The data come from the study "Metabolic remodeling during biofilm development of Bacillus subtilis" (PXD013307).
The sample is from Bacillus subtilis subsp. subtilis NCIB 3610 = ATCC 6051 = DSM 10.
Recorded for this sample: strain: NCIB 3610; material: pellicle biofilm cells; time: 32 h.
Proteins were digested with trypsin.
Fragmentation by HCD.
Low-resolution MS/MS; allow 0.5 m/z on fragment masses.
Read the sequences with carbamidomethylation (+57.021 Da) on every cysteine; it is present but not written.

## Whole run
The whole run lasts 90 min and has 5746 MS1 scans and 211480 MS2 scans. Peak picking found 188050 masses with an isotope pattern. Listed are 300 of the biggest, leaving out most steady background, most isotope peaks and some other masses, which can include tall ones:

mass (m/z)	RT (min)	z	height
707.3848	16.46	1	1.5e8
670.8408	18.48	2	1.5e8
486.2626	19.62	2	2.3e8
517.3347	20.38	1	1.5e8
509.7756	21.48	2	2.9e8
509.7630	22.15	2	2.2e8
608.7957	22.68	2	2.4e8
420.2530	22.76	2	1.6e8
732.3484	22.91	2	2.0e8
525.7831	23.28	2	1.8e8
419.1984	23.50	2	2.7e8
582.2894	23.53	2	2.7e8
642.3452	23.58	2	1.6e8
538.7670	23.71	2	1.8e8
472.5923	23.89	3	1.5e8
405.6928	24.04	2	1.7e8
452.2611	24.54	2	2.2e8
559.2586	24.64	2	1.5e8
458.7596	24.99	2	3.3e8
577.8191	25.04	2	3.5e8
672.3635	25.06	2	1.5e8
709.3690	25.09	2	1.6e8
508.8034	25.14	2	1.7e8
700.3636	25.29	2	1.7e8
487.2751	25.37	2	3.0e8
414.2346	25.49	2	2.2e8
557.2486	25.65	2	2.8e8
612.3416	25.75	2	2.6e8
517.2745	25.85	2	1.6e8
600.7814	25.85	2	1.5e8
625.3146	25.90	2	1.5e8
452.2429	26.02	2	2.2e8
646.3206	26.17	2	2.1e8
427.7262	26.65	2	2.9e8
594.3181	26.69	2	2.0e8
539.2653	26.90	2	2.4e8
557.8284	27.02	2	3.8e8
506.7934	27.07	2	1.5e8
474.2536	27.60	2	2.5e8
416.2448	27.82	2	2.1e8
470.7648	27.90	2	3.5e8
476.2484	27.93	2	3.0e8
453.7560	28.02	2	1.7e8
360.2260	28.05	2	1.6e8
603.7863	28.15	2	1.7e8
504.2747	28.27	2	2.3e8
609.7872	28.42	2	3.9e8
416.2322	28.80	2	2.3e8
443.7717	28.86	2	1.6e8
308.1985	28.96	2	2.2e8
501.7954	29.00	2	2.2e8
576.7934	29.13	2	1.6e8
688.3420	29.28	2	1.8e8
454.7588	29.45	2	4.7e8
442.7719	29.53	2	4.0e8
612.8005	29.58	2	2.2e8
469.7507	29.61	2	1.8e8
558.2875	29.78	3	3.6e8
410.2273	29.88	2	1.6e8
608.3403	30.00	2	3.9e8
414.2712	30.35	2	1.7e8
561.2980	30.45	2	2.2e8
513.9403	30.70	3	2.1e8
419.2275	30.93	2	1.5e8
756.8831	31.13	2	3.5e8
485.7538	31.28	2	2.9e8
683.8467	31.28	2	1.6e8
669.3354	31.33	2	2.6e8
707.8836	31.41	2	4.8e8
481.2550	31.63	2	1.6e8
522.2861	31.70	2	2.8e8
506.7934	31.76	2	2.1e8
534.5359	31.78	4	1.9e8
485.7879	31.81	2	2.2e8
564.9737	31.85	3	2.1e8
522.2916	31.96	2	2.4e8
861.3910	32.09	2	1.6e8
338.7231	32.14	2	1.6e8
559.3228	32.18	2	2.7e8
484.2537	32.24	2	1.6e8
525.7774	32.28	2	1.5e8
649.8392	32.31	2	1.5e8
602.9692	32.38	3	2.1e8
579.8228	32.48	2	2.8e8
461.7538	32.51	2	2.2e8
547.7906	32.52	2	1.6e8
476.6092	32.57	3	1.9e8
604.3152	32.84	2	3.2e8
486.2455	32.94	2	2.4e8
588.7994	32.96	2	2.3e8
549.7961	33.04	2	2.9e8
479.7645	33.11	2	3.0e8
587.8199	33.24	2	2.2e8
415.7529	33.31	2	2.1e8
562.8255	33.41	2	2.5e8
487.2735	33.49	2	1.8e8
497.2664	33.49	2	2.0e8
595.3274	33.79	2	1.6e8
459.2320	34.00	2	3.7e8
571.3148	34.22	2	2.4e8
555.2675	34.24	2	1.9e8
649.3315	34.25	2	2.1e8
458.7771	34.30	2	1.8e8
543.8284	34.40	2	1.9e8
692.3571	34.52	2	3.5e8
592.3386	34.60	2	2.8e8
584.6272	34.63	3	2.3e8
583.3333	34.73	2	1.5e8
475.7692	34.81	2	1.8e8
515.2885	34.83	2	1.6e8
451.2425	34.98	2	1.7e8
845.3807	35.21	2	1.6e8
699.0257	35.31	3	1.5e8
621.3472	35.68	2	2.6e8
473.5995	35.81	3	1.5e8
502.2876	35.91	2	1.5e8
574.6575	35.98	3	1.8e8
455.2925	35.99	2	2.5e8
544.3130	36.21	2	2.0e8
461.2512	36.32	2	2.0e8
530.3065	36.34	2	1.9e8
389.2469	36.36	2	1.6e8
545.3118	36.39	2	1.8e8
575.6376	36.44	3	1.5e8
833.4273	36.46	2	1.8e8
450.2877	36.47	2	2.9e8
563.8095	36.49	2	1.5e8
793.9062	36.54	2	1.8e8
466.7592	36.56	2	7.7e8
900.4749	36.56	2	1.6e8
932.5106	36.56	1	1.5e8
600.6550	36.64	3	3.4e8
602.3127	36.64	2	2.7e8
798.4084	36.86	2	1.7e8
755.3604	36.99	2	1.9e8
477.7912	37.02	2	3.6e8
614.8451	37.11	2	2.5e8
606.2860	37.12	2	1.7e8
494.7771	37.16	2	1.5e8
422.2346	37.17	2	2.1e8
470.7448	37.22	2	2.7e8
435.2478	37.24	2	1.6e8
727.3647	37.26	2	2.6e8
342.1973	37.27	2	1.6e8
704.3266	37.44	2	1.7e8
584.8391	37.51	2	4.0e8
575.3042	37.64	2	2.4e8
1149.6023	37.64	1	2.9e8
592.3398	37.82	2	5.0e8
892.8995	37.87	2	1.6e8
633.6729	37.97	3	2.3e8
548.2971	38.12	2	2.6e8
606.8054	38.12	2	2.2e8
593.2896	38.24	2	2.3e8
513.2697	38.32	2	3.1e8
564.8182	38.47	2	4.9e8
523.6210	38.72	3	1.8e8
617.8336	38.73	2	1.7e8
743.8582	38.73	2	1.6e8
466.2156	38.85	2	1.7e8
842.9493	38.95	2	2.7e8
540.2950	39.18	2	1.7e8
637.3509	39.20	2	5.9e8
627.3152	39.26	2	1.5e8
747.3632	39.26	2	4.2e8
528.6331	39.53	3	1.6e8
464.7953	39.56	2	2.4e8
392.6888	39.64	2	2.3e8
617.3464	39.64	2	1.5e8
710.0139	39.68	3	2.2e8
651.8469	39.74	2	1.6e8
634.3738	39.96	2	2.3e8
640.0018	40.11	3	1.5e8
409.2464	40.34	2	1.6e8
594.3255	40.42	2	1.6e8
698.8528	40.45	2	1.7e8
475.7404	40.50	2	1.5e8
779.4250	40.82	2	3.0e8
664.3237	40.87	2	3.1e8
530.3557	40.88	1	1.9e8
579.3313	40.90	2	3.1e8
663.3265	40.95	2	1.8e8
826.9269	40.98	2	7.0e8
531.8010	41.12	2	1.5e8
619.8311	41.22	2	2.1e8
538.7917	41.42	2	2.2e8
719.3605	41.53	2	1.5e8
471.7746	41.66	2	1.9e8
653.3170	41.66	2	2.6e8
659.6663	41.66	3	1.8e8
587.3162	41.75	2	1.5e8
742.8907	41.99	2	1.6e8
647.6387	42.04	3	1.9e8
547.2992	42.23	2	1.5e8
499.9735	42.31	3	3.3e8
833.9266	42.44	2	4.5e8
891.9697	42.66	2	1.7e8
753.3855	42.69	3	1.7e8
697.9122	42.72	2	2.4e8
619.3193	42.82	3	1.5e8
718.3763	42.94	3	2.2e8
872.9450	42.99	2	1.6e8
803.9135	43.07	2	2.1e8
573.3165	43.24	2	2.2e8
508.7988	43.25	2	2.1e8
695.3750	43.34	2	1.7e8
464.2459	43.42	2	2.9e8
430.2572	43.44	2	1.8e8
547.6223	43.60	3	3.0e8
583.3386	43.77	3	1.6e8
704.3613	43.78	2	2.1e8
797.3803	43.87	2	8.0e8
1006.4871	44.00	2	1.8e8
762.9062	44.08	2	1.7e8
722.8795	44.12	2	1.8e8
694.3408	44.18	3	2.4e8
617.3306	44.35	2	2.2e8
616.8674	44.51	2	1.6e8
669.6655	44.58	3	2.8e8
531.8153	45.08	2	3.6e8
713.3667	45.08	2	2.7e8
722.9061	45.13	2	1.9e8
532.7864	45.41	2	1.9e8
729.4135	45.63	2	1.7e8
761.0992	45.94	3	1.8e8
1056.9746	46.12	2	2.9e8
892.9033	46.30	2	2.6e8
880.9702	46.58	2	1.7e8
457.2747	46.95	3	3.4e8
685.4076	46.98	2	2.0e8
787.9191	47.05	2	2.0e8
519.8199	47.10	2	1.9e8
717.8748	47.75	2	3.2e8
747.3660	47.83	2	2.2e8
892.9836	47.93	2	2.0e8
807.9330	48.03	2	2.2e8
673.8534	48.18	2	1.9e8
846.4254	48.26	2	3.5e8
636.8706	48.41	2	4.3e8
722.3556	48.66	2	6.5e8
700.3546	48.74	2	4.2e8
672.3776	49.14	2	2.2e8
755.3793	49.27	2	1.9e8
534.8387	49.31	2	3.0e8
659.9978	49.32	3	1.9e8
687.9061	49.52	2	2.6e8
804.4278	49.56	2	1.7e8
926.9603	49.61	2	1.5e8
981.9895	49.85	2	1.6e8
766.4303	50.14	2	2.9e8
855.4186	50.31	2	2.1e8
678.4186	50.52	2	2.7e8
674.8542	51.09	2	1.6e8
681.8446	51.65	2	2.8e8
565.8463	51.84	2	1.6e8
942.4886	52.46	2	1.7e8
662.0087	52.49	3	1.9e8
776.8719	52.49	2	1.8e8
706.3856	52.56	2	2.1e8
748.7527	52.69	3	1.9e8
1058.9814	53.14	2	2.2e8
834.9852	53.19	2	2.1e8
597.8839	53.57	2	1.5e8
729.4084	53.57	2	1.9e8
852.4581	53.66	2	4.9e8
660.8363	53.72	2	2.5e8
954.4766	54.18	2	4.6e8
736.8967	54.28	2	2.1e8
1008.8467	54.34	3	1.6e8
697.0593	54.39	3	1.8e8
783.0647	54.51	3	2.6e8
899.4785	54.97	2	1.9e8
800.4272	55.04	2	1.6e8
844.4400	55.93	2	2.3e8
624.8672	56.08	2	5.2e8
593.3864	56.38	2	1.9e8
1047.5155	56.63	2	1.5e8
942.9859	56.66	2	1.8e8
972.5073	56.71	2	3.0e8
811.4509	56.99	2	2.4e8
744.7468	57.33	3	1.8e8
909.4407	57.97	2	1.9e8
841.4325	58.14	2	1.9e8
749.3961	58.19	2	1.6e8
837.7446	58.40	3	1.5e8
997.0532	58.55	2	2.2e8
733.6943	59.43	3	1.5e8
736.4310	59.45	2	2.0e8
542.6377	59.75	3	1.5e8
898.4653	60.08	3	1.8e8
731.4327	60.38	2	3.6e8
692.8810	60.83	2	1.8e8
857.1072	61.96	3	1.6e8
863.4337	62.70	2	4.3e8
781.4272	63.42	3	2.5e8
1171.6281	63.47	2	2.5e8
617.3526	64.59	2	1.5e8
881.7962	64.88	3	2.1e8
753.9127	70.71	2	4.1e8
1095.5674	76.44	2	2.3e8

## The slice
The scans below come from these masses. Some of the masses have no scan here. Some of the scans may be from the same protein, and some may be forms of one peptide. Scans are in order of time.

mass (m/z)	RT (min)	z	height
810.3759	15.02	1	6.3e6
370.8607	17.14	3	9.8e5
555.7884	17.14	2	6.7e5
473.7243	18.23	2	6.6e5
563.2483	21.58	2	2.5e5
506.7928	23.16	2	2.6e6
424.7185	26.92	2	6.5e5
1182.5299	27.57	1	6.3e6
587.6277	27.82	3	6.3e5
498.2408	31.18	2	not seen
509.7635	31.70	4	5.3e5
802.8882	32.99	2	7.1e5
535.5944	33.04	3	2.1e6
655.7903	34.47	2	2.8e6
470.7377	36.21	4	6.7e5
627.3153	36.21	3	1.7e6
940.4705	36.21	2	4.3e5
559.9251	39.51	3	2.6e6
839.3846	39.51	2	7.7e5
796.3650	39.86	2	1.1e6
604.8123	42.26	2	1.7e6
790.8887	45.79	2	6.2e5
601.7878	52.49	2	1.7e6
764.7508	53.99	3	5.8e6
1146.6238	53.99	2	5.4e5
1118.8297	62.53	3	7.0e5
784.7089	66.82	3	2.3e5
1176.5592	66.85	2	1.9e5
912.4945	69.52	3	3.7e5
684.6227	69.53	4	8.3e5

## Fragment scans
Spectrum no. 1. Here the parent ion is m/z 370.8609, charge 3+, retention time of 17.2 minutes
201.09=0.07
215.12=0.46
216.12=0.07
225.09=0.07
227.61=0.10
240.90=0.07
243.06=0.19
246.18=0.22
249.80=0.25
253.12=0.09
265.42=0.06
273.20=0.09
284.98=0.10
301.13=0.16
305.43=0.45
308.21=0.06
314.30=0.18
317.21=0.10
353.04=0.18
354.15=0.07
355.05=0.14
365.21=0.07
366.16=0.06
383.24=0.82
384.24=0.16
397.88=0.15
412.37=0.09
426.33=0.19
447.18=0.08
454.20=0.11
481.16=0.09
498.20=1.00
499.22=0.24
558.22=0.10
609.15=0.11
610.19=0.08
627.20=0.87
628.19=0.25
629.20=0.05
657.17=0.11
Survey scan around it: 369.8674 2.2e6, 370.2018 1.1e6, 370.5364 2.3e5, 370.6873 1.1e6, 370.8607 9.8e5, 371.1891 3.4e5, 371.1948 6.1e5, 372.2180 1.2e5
Sequence: HYEQVHGIK
Chance of being right: 99%
Source protein: Stage V sporulation protein R (spoVR, P37875)
Peak assignments:
- b7++, 426.33
- b2, 301.13
- b6++, 397.88
- y4, 454.20
- b4, 558.22
- y3, 317.21
- y4++, 227.61
- a2, 273.20

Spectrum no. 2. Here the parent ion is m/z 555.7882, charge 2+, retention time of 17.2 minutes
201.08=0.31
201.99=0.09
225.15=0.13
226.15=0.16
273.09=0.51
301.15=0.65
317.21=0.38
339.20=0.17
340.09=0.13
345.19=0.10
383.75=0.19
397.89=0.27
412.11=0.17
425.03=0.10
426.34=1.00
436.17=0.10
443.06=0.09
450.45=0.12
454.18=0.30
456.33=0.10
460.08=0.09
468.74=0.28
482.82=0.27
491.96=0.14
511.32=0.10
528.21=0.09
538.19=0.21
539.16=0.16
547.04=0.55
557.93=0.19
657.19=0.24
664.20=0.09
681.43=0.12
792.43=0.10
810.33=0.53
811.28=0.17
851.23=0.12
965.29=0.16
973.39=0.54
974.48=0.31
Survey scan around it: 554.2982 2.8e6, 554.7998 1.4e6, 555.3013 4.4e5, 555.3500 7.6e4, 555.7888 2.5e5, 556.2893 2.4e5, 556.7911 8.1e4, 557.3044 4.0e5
The same neutral mass as scan 1, in a different charge state and at about the same time. Shared peaks include scan 1's b2, b7++, y3 and y4.
Sequence: HYEQVHGIK
Chance of being right: 99%
Source protein: Stage V sporulation protein R (spoVR, P37875)
Peak assignments:
- b7++, 426.34
- b2, 301.15
- prec-H2O++, 547.04
- y8, 973.39
- y7, 810.33
- a2, 273.09
- y3, 317.21
- y8 M+1, 974.48
- y4, 454.18
- b8++, 482.82
- b5, 657.19
- y7 M+1, 811.28
- b3-H2O, 412.11
- b7, 851.23
- y6, 681.43
- y4-H2O, 436.17

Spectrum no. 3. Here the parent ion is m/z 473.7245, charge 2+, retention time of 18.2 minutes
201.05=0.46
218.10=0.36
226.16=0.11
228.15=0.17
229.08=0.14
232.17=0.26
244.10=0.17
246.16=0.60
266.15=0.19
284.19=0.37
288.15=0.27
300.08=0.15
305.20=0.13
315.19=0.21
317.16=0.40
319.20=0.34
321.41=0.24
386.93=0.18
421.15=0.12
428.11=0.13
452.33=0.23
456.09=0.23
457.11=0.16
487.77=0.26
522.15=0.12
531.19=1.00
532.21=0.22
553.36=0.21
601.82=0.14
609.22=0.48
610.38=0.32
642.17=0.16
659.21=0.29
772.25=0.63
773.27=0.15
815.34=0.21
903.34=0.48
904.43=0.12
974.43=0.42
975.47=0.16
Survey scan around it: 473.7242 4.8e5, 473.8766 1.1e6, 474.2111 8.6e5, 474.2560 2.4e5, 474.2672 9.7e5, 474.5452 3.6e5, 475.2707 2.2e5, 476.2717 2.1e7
Sequence: MGVQPDSGR
Chance of being right: 99%
Source protein: Stage V sporulation protein R (spoVR, P37875)
Peak assignments:
- y5, 531.19
- b8, 772.25
- y4++, 218.10
- y3, 319.20
- y6, 659.21
- b3, 288.15
- y2, 232.17
- y5 M+1, 532.21
- y8, 815.34
- y5++, 266.15
- b8 M+1, 773.27

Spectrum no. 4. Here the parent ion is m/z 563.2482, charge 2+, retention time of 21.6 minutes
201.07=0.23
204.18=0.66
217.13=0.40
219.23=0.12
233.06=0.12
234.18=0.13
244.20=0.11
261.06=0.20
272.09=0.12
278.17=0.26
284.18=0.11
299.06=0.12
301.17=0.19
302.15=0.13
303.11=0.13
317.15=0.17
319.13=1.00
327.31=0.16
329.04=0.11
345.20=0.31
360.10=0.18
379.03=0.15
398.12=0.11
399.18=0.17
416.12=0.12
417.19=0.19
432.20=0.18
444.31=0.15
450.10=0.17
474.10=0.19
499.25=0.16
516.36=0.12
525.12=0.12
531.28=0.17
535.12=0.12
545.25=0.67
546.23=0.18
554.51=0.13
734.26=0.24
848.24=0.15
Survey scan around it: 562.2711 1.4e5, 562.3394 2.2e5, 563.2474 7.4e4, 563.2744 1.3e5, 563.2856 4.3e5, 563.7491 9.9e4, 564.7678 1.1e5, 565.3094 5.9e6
Sequence: YNNPTEEMK
Chance of being right: 98%
Source protein: Stage V sporulation protein R (spoVR, P37875)
Peak assignments:
- y5++, 319.13
- y2 or b2, 278.17
- y6, 734.26
- b2-NH3 or y2-NH3, 261.06
- y7 or b7, 848.24
- prec-H2O++, 554.51

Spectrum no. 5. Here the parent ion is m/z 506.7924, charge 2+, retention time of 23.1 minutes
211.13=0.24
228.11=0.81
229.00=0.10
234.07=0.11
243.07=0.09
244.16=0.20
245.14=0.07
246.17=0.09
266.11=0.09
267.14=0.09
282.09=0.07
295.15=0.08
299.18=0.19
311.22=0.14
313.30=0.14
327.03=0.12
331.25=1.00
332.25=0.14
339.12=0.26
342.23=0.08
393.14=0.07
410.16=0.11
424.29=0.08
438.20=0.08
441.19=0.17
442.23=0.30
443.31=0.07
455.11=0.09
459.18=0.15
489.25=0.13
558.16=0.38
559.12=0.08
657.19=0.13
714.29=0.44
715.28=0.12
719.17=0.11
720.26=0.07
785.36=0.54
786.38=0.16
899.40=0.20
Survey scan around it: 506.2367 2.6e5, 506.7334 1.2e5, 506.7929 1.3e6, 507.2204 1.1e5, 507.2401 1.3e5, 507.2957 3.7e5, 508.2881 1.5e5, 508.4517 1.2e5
Sequence: LNAGVVQPSK
Chance of being right: 99%
Source protein: Stage V sporulation protein R (spoVR, P37875)
Peak assignments:
- y3, 331.25
- b2, 228.11
- y8, 785.36
- y7, 714.29
- y5, 558.16
- b4-NH3, 339.12
- b2-NH3, 211.13
- y9, 899.40
- b3, 299.18
- y4-H2O or y9-H2O++, 441.19
- y8 M+1, 786.38
- y4, 459.18
- y6, 657.19
- y7 M+1, 715.28
- y2, 234.07
- b5, 455.11
- b5-NH3, 438.20
- y5 M+1, 559.12
- y8++, 393.14
- b3-NH3, 282.09

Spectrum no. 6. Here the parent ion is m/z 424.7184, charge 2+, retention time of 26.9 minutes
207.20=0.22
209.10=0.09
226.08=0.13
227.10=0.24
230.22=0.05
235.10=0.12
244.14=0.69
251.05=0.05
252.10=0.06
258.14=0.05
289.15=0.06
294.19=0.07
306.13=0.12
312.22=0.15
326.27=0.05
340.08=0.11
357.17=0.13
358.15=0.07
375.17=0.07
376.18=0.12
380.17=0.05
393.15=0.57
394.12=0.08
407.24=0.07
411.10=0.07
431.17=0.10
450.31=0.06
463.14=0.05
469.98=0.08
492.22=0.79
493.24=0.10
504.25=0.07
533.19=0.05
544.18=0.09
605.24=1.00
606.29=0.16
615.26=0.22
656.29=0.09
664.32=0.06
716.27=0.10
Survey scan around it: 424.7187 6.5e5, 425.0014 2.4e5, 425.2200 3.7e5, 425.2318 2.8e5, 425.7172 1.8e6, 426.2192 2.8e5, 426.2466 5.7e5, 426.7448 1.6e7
Sequence: DQLVSMR
Chance of being right: 99%
Source protein: Stage V sporulation protein R (spoVR, P37875)
Peak assignments:
- y5, 605.24
- y4, 492.22
- b2, 244.14
- y3, 393.15
- b2-NH3, 227.10
- y5 M+1, 606.29
- b2-H2O, 226.08
- b3, 357.17
- y3-NH3, 376.18
- y2, 306.13
- b3-NH3, 340.08
- y4 M+1, 493.24
- b6-H2O, 656.29
- y3 M+1, 394.12
- y3-H2O, 375.17
- y2-NH3, 289.15

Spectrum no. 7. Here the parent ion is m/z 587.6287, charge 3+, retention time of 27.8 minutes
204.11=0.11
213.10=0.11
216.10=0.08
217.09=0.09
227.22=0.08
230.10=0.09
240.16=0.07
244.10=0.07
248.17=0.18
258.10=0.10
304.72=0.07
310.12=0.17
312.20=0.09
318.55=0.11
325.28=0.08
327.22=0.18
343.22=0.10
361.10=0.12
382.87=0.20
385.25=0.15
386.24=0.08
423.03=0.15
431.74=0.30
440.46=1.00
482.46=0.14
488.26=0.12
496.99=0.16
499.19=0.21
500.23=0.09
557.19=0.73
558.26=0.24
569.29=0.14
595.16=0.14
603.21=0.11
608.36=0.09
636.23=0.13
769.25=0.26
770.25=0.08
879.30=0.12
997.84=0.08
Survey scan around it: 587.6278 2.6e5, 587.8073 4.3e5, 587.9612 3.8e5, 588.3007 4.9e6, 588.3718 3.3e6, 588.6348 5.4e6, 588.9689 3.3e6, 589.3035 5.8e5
Sequence: RDLNHQDLPDPVADR
Chance of being right: 99%
Source protein: Serine acetyltransferase (cysE, Q06750)
Peak assignments:
- b7++, 440.46
- y5, 557.19
- y7, 769.25
- y5 M+1, 558.26
- b4 or y9++, 499.19
- b6++, 382.87
- b8++, 496.99
- y7++ or b3, 385.25
- b5, 636.23
- y3, 361.10
- b7, 879.30
- b10++, 603.21
- b5++, 318.55
- y7 M+1, 770.25
- a2, 244.10

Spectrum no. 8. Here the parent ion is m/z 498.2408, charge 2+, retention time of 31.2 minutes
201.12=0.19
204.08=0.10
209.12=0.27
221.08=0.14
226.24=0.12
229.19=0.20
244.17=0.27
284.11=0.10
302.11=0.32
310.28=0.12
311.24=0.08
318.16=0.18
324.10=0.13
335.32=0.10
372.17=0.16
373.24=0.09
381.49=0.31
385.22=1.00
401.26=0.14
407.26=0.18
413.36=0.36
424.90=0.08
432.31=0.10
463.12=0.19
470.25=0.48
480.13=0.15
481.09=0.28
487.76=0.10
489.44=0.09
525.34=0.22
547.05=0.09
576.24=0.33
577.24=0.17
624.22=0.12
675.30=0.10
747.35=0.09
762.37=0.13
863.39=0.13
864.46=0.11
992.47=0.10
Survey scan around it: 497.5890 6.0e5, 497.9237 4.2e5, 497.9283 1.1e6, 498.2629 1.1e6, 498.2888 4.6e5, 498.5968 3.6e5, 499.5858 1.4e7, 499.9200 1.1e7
Sequence: FSHWSFGK
Chance of being right: 60%
Source protein: Stage V sporulation protein R (spoVR, P37875), if the peptide is right
Peak assignments:
- y6++, 381.49
- b3, 372.17
- y5, 624.22
- y2, 204.08
- prec-H2O++, 489.44
- y7++, 424.90

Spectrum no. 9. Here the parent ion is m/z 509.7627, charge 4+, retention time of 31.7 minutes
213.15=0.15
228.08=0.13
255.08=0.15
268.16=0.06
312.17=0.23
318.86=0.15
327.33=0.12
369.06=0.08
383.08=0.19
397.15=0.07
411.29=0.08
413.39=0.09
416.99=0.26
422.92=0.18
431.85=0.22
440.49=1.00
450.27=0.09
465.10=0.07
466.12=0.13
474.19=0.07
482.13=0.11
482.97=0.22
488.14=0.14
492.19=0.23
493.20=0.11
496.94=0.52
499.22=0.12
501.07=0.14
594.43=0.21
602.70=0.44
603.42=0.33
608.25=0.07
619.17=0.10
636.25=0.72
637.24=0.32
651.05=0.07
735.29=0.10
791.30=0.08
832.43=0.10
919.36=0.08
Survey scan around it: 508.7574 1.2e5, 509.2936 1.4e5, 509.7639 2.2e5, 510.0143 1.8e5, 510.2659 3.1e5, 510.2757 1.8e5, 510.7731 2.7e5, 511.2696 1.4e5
Against scan 7, this peptide measures about 275.16 Da heavier. Recurring here: that scan's b7++ and b8++. Moved by the same mass: that scan's y5 to 832.43 (y7 here).
Sequence: RDLNHQDLPDPVADRFK
Chance of being right: 99%
Source protein: Serine acetyltransferase (cysE, Q06750)
Peak assignments:
- b7++, 440.49
- y5 or b5, 636.25
- b8++, 496.94
- b10++, 602.70
- y7++, 416.99
- b5++ or y5++, 318.86
- b2-NH3, 255.08
- b4, 499.22
- b4-NH3, 482.13
- y6, 735.29
- y7, 832.43
- b5-NH3 or y5-NH3, 619.17
- y3, 450.27
- y8++, 474.19
- y8-H2O++, 465.10
- a5, 608.25

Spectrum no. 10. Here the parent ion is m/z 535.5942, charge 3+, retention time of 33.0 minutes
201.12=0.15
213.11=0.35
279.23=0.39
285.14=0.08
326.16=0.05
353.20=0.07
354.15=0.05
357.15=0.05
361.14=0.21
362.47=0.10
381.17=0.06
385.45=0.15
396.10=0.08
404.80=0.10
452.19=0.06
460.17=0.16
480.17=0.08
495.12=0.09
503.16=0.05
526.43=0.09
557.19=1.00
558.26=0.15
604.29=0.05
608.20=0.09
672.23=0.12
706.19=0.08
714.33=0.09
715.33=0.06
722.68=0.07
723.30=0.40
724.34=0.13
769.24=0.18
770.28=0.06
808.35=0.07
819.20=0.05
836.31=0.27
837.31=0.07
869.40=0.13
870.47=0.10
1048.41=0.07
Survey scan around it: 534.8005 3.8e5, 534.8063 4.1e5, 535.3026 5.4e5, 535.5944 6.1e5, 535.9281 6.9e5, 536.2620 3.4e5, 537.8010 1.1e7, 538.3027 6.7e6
Against scan 7, this peptide measures about 156.10 Da lighter. Shared peaks include scan 7's y3, y5 and y7. Moved by the same mass, divided by the ion's charge: scan 7's b5 to 480.17 (b4 here), b7 to 723.30 (b6 here), b7++ to 362.47 (b6++ here).
Sequence: DLNHQDLPDPVADR
Chance of being right: 99%
Source protein: Serine acetyltransferase (cysE, Q06750)
Peak assignments:
- y5, 557.19
- b6, 723.30
- y5++, 279.23
- b7, 836.31
- y3, 361.14
- y7, 769.24
- y4, 460.17
- y5 M+1, 558.26
- y7++, 385.45
- a2, 201.12
- b6 M+1, 724.34
- y6, 672.23
- b6++, 362.47
- b5, 608.20
- b6-NH3, 706.19
- b4, 480.17
- b7 M+1, 837.31
- b9, 1048.41
- y7 M+1, 770.28
- a4, 452.19
- b7-NH3, 819.20
- b3-NH3, 326.16

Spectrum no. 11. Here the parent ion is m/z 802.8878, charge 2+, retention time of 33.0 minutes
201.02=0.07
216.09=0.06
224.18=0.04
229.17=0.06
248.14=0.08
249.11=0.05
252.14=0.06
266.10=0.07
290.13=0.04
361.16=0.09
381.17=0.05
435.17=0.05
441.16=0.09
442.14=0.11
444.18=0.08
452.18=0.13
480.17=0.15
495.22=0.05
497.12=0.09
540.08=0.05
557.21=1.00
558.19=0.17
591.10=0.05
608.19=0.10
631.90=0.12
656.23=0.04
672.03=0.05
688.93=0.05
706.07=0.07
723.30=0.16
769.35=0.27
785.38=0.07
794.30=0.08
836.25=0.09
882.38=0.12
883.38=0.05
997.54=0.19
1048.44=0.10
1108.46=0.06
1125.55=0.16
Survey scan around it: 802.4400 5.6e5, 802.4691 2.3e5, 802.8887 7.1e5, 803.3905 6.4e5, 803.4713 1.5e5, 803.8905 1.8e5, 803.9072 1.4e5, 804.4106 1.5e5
The same neutral mass as scan 10, in a different charge state and at about the same time. Recurring here: scan 10's b4, b5, b6, b7, b9, y3, y5 and y7.
Sequence: DLNHQDLPDPVADR
Chance of being right: 99%
Source protein: Serine acetyltransferase (cysE, Q06750)
Peak assignments:
- y5, 557.21
- y7, 769.35
- y9, 997.54
- y5 M+1, 558.19
- y10, 1125.55
- b6, 723.30
- b4, 480.17
- a4, 452.18
- y8, 882.38
- y11++, 631.90
- y4-H2O or y8++, 442.14
- b5, 608.19
- b9, 1048.44
- y3, 361.16
- b7, 836.25
- a2, 201.02
- y10-NH3, 1108.46
- b2, 229.17
- b5-NH3, 591.10
- y12++, 688.93
- y8 M+1, 883.38
- y2, 290.13

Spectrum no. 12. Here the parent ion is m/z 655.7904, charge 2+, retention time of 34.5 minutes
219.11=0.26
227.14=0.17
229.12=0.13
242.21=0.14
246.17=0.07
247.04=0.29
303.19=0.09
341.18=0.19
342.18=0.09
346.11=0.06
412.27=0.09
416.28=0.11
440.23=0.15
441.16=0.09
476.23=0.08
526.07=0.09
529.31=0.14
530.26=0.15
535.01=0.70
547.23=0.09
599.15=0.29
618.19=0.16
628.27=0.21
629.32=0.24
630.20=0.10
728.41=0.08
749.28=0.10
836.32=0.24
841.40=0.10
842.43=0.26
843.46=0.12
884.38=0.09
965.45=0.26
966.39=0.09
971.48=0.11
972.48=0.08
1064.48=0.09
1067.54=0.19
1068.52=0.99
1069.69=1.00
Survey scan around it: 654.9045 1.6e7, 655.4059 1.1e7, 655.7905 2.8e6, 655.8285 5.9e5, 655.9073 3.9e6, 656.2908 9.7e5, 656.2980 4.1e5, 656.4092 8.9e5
Sequence: DMVESMAATAER
Chance of being right: 99%
Source protein: Stage V sporulation protein R (spoVR, P37875)
Peak assignments:
- b2, 247.04
- a2, 219.11
- y9, 965.45
- y8, 836.32
- y6, 618.19
- y5-NH3, 530.26
- y5-H2O, 529.31
- b2-H2O, 229.12
- y7, 749.28
- y10, 1064.48
- y9 M+1, 966.39
- y5, 547.23
- y4, 476.23
- b3, 346.11

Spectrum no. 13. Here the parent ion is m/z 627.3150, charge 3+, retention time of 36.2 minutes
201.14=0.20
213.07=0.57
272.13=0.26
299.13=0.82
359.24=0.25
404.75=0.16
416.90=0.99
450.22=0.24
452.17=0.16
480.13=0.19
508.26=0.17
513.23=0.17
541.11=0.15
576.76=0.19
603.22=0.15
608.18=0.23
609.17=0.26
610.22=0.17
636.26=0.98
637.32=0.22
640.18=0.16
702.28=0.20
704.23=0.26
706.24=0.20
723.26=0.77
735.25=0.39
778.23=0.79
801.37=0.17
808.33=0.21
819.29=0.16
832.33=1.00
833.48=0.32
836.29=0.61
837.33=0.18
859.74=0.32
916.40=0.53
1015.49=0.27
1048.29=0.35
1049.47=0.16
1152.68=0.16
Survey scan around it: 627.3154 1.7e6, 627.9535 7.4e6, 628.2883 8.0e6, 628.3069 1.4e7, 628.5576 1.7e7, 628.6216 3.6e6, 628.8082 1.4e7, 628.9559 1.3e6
Relative to scan 9, this peptide measures about 156.10 Da lighter. Shared peaks include that scan's y3, y6, y7 and y7++.
Sequence: DLNHQDLPDPVADRFK
Chance of being right: 99%
Source protein: Serine acetyltransferase (cysE, Q06750)
Peak assignments:
- y7, 832.33
- y7++, 416.90
- y5, 636.26
- b6, 723.26
- b7, 836.29
- y6, 735.25
- b9, 1048.29
- y7 M+1, 833.48
- y3, 450.22
- b5, 608.18
- y5 M+1, 637.32
- a7, 808.33
- b6-NH3, 706.24
- b4, 480.13
- b7 M+1, 837.33
- y13+++, 513.23
- a4, 452.17
- b9 M+1, 1049.47
- b7-NH3, 819.29

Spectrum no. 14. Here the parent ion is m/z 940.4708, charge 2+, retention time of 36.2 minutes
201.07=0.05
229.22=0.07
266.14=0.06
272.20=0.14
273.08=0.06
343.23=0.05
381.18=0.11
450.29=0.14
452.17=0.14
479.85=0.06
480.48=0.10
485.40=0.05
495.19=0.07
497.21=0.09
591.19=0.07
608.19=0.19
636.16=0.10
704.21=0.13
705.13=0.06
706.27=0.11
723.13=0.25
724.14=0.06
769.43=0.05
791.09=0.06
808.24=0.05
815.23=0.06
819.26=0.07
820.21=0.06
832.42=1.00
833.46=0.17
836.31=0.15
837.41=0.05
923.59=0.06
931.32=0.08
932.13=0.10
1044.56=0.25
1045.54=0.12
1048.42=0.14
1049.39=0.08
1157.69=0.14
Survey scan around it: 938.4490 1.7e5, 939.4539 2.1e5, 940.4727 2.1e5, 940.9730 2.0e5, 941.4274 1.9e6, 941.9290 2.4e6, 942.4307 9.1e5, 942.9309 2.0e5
Same neutral mass as scan 13, at another charge and at about the same time. The peaks in common include scan 13's b5, b6, b7, b9, y3, y5 and y7.
Sequence: DLNHQDLPDPVADRFK
Chance of being right: 99%
Source protein: Serine acetyltransferase (cysE, Q06750)
Peak assignments:
- y7, 832.42
- y9, 1044.56
- b6, 723.13
- b5, 608.19
- y7 M+1, 833.46
- b7, 836.31
- b9, 1048.42
- y10, 1157.69
- a4, 452.17
- y3, 450.29
- y9 M+1, 1045.54
- b6-NH3, 706.27
- y5, 636.16
- b9 M+1, 1049.39
- prec-H2O++, 931.32
- b7-NH3, 819.26
- b5-NH3, 591.19
- b2, 229.22
- b6 M+1, 724.14
- a7, 808.24
- b7 M+1, 837.41
- b3, 343.23
- y13++, 769.43
- a2, 201.07

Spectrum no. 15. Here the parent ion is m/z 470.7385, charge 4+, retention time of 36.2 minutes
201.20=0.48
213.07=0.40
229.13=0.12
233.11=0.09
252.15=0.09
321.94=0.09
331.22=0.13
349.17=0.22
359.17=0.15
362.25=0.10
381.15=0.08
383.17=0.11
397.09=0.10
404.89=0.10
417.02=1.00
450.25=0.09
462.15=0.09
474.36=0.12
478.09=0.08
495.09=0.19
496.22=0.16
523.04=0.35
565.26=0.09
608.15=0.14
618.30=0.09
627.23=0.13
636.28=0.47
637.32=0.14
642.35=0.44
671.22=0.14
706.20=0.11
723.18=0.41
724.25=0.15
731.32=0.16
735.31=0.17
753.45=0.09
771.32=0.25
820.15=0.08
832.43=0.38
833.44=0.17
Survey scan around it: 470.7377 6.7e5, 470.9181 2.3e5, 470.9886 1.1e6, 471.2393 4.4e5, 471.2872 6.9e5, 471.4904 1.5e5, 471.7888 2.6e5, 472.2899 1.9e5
Same neutral mass as scan 13, in a different charge state and at about the same time. Recurring here: scan 13's b5, b6, y3, y5, y6 and y7.
Sequence: DLNHQDLPDPVADRFK
Chance of being right: 99%
Source protein: Serine acetyltransferase (cysE, Q06750)
Peak assignments:
- y5, 636.28
- b6, 723.18
- y7, 832.43
- y9++, 523.04
- y6, 735.31
- y7 M+1, 833.44
- b6 M+1, 724.25
- y5 M+1, 637.32
- b5, 608.15
- b2, 229.13
- y8++, 474.36
- b6-NH3, 706.20
- b6++, 362.25
- y5-H2O, 618.30
- b4-H2O, 462.15
- y3, 450.25
- y4, 565.26

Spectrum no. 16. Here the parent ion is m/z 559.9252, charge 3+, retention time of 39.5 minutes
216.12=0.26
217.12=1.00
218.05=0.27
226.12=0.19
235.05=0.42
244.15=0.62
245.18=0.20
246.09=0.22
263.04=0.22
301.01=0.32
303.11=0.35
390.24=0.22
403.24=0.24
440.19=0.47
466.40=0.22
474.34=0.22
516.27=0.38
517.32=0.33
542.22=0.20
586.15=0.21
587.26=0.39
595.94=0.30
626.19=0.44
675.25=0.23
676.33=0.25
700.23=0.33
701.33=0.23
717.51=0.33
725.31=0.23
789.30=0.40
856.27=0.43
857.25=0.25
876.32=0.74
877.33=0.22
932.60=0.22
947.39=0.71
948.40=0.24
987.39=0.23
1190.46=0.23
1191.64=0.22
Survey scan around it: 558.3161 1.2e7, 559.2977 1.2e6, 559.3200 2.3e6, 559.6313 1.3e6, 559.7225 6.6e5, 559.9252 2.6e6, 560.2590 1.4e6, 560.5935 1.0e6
Sequence: IMNEGWASYWHQR
Chance of being right: 99%
Source protein: Stage V sporulation protein R (spoVR, P37875)
Peak assignments:
- a2, 217.12
- y6, 876.32
- y7, 947.39
- y3, 440.19
- y4, 626.19
- y5, 789.30
- y2, 303.11
- y11++, 717.51
- y9++, 595.94
- y7 M+1, 948.40
- y9, 1190.46
- y7++, 474.34
- y6 M+1, 877.33

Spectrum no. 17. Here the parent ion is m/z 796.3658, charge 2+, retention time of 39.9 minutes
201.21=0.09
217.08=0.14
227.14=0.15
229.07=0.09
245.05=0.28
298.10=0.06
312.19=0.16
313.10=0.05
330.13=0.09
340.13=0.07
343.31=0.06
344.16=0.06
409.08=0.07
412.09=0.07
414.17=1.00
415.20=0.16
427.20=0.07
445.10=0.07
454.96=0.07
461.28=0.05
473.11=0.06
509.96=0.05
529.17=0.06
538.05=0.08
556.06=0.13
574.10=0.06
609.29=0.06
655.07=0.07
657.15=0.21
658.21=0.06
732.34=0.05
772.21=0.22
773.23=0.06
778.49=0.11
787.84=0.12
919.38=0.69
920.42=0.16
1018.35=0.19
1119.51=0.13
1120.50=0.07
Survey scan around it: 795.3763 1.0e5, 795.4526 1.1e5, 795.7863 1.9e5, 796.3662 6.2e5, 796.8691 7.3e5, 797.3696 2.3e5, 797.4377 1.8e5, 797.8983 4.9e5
Sequence: EDIDTVFDQDPAAR
Chance of being right: 99%
Source protein: Serine acetyltransferase (cysE, Q06750)
Peak assignments:
- y4, 414.17
- y8, 919.38
- b2, 245.05
- y7, 772.21
- y6, 657.15
- y9, 1018.35
- y8 M+1, 920.42
- y4 M+1, 415.20
- b2-H2O, 227.14
- a2, 217.08
- b5-H2O, 556.06
- y10, 1119.51
- y2-NH3, 229.07
- a3, 330.13
- b3-H2O, 340.13
- a4, 445.10
- y10 M+1, 1120.50
- b5, 574.10
- y7 M+1, 773.23
- b4, 473.11
- y6 M+1, 658.21
- y5, 529.17
- y9++, 509.96

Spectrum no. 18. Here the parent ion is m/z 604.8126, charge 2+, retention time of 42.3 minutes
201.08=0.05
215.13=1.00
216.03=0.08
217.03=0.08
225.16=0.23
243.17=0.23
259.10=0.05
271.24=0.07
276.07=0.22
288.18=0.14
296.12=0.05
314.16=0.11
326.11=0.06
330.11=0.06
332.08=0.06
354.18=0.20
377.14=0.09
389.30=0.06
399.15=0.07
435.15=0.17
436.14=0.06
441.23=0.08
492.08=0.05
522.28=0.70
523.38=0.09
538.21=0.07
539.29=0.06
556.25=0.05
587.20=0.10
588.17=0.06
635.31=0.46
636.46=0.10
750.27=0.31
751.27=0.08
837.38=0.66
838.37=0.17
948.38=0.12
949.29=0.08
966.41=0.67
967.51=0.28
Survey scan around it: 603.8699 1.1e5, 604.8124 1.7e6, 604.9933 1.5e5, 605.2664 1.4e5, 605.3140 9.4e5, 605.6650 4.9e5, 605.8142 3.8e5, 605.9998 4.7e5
Sequence: EIESDISFIR
Chance of being right: 99%
Source protein: Stage V sporulation protein R (spoVR, P37875)
Peak assignments:
- a2, 215.13
- y4, 522.28
- y8, 966.41
- y7, 837.38
- y5, 635.31
- y6, 750.27
- y8 M+1, 967.51
- b2-H2O, 225.16
- b2, 243.17
- b3-H2O, 354.18
- y7 M+1, 838.37
- y3, 435.15
- y2, 288.18
- y8-H2O, 948.38
- y5 M+1, 636.46
- y4 M+1, 523.38
- y8-H2O M+1, 949.29
- y6 M+1, 751.27
- b4-H2O, 441.23
- y2-NH3, 271.24
- y3 M+1, 436.14
- b5-H2O, 556.25

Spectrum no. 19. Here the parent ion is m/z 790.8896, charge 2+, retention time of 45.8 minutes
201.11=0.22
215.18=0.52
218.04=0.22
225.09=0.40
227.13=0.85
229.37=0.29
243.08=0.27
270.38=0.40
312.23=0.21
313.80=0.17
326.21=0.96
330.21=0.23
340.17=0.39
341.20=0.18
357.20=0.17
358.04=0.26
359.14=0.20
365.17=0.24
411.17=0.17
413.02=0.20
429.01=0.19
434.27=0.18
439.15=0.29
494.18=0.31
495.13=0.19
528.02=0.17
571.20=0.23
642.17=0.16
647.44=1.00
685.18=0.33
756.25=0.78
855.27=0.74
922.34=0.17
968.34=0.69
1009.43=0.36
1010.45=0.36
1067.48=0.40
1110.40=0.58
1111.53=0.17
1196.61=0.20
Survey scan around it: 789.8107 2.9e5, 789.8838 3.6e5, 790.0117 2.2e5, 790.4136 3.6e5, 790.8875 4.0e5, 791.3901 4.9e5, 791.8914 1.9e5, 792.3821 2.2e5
Sequence: ELDLTSDEAIEFAK
Chance of being right: 99%
Source protein: Stage V sporulation protein R (spoVR, P37875)
Peak assignments:
- b7-H2O, 756.25
- y10, 1110.40
- a2, 215.18
- b2-H2O, 225.09
- b3-H2O, 340.17
- y9, 1009.43
- y4, 494.18
- b2, 243.08
- b3, 358.04
- y3, 365.17
- a3, 330.21
- y2-NH3, 201.11
- y2, 218.04
- y8, 922.34
- y10 M+1, 1111.53

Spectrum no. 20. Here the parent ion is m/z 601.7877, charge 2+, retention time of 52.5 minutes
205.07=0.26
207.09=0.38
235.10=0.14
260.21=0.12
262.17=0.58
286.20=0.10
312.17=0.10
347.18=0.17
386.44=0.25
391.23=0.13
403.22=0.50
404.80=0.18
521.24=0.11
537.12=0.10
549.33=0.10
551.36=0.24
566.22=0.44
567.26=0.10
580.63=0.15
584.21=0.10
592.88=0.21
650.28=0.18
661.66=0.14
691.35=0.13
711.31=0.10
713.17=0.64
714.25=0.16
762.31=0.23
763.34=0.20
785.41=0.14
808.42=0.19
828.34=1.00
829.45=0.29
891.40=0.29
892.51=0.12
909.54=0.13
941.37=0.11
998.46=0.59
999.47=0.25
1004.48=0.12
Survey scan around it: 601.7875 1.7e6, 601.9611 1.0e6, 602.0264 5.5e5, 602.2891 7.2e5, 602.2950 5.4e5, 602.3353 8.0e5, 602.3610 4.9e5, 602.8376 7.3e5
Sequence: GFGLDFYPMR
Chance of being right: 99%
Source protein: Stage V sporulation protein R (spoVR, P37875)
Peak assignments:
- y6, 828.34
- y5, 713.17
- y8, 998.46
- b3, 262.17
- y3, 403.22
- y4, 566.22
- y6 M+1, 829.45
- b2, 205.07
- y8 M+1, 999.47
- prec-H2O++, 592.88
- a4, 347.18
- y5 M+1, 714.25
- y7, 941.37
- y4 M+1, 567.26

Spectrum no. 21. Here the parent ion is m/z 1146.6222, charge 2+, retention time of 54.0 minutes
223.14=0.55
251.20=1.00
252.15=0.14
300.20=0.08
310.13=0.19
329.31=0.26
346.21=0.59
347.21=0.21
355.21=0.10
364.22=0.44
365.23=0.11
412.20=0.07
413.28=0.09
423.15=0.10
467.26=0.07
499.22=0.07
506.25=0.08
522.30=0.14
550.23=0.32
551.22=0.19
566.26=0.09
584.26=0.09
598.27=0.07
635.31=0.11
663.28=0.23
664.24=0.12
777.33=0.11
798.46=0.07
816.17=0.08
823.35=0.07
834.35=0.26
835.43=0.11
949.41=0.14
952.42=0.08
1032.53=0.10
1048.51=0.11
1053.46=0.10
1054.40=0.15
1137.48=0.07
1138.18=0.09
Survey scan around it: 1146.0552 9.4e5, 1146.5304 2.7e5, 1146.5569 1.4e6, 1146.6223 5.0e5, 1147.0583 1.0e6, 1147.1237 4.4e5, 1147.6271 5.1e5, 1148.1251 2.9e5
Sequence: IGAGSVVLHDVPDFSTVVGIPGR
Chance of being right: 90%
Source protein: Serine acetyltransferase (cysE, Q06750)
Peak assignments:
- b9, 834.35
- y3, 329.31
- y13-H2O++, 663.28
- b10, 949.41
- b11, 1048.51
- b9 M+1, 835.43
- y10, 1032.53
- b7-H2O, 566.26
- b7, 584.26
- prec-H2O++, 1137.48
- y8, 798.46
- y5, 499.22
- b6-H2O, 467.26
- y6, 598.27

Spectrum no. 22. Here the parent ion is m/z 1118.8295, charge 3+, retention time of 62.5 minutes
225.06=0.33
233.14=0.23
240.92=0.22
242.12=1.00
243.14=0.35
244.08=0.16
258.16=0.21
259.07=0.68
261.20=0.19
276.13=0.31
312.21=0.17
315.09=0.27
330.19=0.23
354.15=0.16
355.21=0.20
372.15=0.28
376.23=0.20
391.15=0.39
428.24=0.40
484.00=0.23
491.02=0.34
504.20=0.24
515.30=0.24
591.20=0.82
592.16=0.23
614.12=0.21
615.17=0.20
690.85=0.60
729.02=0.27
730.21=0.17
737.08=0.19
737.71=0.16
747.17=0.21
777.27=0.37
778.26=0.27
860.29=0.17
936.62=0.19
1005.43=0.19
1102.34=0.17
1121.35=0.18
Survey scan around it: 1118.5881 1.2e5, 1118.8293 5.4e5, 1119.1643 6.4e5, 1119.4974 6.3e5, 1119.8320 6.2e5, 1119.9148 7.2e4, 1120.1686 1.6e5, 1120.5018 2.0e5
Sequence: LQWSVDDEEEEIEEAATPYDDLWSLDEK
Chance of being right: 90%
Source protein: Stage V sporulation protein R (spoVR, P37875)
Peak assignments:
- b2, 242.12
- y5, 591.20
- y2-NH3, 259.07
- y11++, 690.85
- b3, 428.24
- y3, 391.15
- y6, 777.27
- b2-NH3, 225.06
- y2, 276.13
- y4, 504.20
- b4, 515.30
- y5 M+1, 592.16
- b5, 614.12
- y2-H2O or b4++, 258.16
- y8, 1005.43
- b9, 1102.34

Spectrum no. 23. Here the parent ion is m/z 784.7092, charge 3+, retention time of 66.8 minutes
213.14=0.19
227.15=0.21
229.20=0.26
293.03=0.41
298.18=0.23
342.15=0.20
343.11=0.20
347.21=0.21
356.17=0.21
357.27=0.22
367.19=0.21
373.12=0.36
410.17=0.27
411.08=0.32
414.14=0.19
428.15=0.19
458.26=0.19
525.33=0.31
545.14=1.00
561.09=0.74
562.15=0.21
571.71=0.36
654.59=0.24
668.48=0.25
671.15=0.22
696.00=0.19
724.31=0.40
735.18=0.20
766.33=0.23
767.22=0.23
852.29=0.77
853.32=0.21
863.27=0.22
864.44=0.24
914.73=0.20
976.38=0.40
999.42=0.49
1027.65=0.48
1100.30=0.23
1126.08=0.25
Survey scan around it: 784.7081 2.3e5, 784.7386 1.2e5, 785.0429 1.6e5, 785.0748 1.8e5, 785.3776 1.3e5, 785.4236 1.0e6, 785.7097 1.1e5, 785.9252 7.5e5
Sequence: YEICPAEIIYTFGAYGMPTR
Chance of being right: 90%
Source protein: Stage V sporulation protein R (spoVR, P37875)
Peak assignments:
- b9++, 545.14
- y8, 852.29
- y5, 561.09
- y9, 999.42
- b2, 293.03
- b8, 976.38
- y6, 724.31
- y3, 373.12
- b11-H2O++, 668.48
- y10, 1100.30
- b7, 863.27
- y5 M+1, 562.15
- y3-NH3, 356.17
- y8 M+1, 853.32

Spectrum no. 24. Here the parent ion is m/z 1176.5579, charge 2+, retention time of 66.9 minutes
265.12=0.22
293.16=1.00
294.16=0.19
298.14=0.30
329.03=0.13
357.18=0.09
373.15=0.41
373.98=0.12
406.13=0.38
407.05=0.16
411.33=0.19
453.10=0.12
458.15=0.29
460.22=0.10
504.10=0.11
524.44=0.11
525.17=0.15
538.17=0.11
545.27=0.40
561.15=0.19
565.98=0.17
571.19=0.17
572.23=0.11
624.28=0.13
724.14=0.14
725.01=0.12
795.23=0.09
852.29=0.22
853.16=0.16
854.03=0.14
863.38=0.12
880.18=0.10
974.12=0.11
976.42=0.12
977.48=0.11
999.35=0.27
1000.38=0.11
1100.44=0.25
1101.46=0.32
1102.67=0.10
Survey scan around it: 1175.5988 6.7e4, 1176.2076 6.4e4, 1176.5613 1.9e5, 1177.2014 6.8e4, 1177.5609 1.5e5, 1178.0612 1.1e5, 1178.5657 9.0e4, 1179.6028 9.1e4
Same neutral mass as scan 23, at another charge and at about the same time. Recurring here: that scan's b7, b8, y3, y5, y6, y8, y9 and y10.
Sequence: YEICPAEIIYTFGAYGMPTR
Chance of being right: 99%
Source protein: Stage V sporulation protein R (spoVR, P37875)
Peak assignments:
- b2, 293.16
- y3, 373.15
- b3, 406.13
- y9, 999.35
- y10, 1100.44
- a2, 265.12
- y8, 852.29
- y5, 561.15
- y6, 724.14
- y3 M+1, 373.98
- b8, 976.42
- b7, 863.38
- a4, 538.17
- y9 M+1, 1000.38
- y4, 504.10
- y17++, 974.12
- y7, 795.23

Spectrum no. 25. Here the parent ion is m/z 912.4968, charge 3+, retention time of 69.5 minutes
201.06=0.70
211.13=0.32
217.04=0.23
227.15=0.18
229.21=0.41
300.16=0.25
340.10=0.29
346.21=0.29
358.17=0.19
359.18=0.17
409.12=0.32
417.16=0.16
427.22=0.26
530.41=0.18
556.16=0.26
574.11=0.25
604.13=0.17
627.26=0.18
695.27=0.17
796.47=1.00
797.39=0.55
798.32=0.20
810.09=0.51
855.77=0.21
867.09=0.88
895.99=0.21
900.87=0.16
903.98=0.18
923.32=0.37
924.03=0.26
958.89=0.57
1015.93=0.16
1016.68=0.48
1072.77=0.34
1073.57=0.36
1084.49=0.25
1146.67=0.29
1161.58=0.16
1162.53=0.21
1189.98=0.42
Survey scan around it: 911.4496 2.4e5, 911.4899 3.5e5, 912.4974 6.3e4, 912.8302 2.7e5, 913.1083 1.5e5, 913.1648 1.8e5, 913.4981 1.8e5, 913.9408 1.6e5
Sequence: EVESFLDAILSIQEHIDPSLVRPK
Chance of being right: 90%
Source protein: Stage V sporulation protein R (spoVR, P37875)
Peak assignments:
- y7, 796.47
- a2, 201.06
- y17++, 958.89
- y7 M+1, 797.39
- y14++, 810.09
- y21++, 1189.98
- b2, 229.21
- y16++, 923.32
- y19++, 1072.77
- b2-H2O, 211.13
- b3-H2O, 340.10
- b4-H2O, 427.22
- b5-H2O, 574.11
- b3, 358.17
- b16-H2O++, 903.98
- y2-NH3, 227.15
- y10, 1161.58
- y18++, 1015.93
- a4, 417.16

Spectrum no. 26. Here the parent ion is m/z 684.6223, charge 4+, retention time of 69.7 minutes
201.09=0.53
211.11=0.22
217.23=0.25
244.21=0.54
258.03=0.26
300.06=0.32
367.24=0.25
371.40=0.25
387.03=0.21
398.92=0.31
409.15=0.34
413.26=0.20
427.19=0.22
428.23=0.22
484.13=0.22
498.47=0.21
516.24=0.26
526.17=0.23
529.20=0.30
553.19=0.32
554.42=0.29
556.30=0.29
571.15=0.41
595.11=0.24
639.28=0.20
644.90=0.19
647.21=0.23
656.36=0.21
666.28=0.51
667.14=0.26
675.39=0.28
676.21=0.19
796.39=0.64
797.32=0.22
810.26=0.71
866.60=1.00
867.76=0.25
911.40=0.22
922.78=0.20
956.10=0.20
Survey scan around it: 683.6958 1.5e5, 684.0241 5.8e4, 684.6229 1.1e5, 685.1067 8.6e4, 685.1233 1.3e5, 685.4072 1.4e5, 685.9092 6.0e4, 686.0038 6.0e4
Sequence: EVESFLDAILSIQEHIDPSLVRPK
Chance of being right: 90%
Source protein: Stage V sporulation protein R (spoVR, P37875)
Peak assignments:
- y15++, 866.60
- y14++, 810.26
- y7, 796.39
- y2, 244.21
- a2, 201.09
- y7++, 398.92
- y7 M+1, 797.32
- b2-H2O, 211.11
- y8, 911.40
- b4-H2O, 427.19

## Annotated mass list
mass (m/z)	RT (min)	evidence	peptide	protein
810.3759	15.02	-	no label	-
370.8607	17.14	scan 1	HYEQVHGIK	spoVR
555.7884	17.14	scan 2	HYEQVHGIK	spoVR
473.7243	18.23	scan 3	MGVQPDSGR	spoVR
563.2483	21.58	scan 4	YNNPTEEMK	spoVR
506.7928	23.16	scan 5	LNAGVVQPSK	spoVR
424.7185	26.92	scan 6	DQLVSMR	spoVR
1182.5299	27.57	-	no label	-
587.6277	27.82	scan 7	RDLNHQDLPDPVADR	cysE
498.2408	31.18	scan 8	FSHWSFGK (uncertain)	spoVR, if the peptide is right
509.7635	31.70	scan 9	RDLNHQDLPDPVADRFK	cysE
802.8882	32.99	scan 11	DLNHQDLPDPVADR	cysE
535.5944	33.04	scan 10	DLNHQDLPDPVADR	cysE
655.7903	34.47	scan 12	DMVESMAATAER	spoVR
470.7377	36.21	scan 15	DLNHQDLPDPVADRFK	cysE
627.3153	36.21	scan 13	DLNHQDLPDPVADRFK	cysE
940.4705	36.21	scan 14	DLNHQDLPDPVADRFK	cysE
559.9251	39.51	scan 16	IMNEGWASYWHQR	spoVR
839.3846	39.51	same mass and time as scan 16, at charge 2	IMNEGWASYWHQR	spoVR
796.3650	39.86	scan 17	EDIDTVFDQDPAAR	cysE
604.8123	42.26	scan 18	EIESDISFIR	spoVR
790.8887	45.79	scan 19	ELDLTSDEAIEFAK	spoVR
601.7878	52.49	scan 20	GFGLDFYPMR	spoVR
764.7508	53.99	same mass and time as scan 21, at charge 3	IGAGSVVLHDVPDFSTVVGIPGR	cysE
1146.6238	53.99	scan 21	IGAGSVVLHDVPDFSTVVGIPGR	cysE
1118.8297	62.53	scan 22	LQWSVDDEEEEIEEAATPYDDLWSLDEK	spoVR
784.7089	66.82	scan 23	YEICPAEIIYTFGAYGMPTR	spoVR
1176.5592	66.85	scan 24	YEICPAEIIYTFGAYGMPTR	spoVR
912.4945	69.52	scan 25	EVESFLDAILSIQEHIDPSLVRPK	spoVR
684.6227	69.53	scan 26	EVESFLDAILSIQEHIDPSLVRPK	spoVR

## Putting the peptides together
- Scans 1, 2, 3, 4, 5, 6, 12, 16, 18, 19, 20, 22, 23, 24, 25 and 26: 13 peptides of Stage V sporulation protein R (spoVR, P37875). These scans cover residues 22-51, 124-135, 138-198, 256-268, 272-295, 315-323, 325-333, 341-350 and 385-391 of its 468 residues. Scan 8 may belong here too.
- Scans 7, 9, 10, 11, 13, 14, 15, 17 and 21: 6 peptides of Serine acetyltransferase (cysE, Q06750). These scans cover residues 8-21, 145-167 and 178-194 of its 217 residues.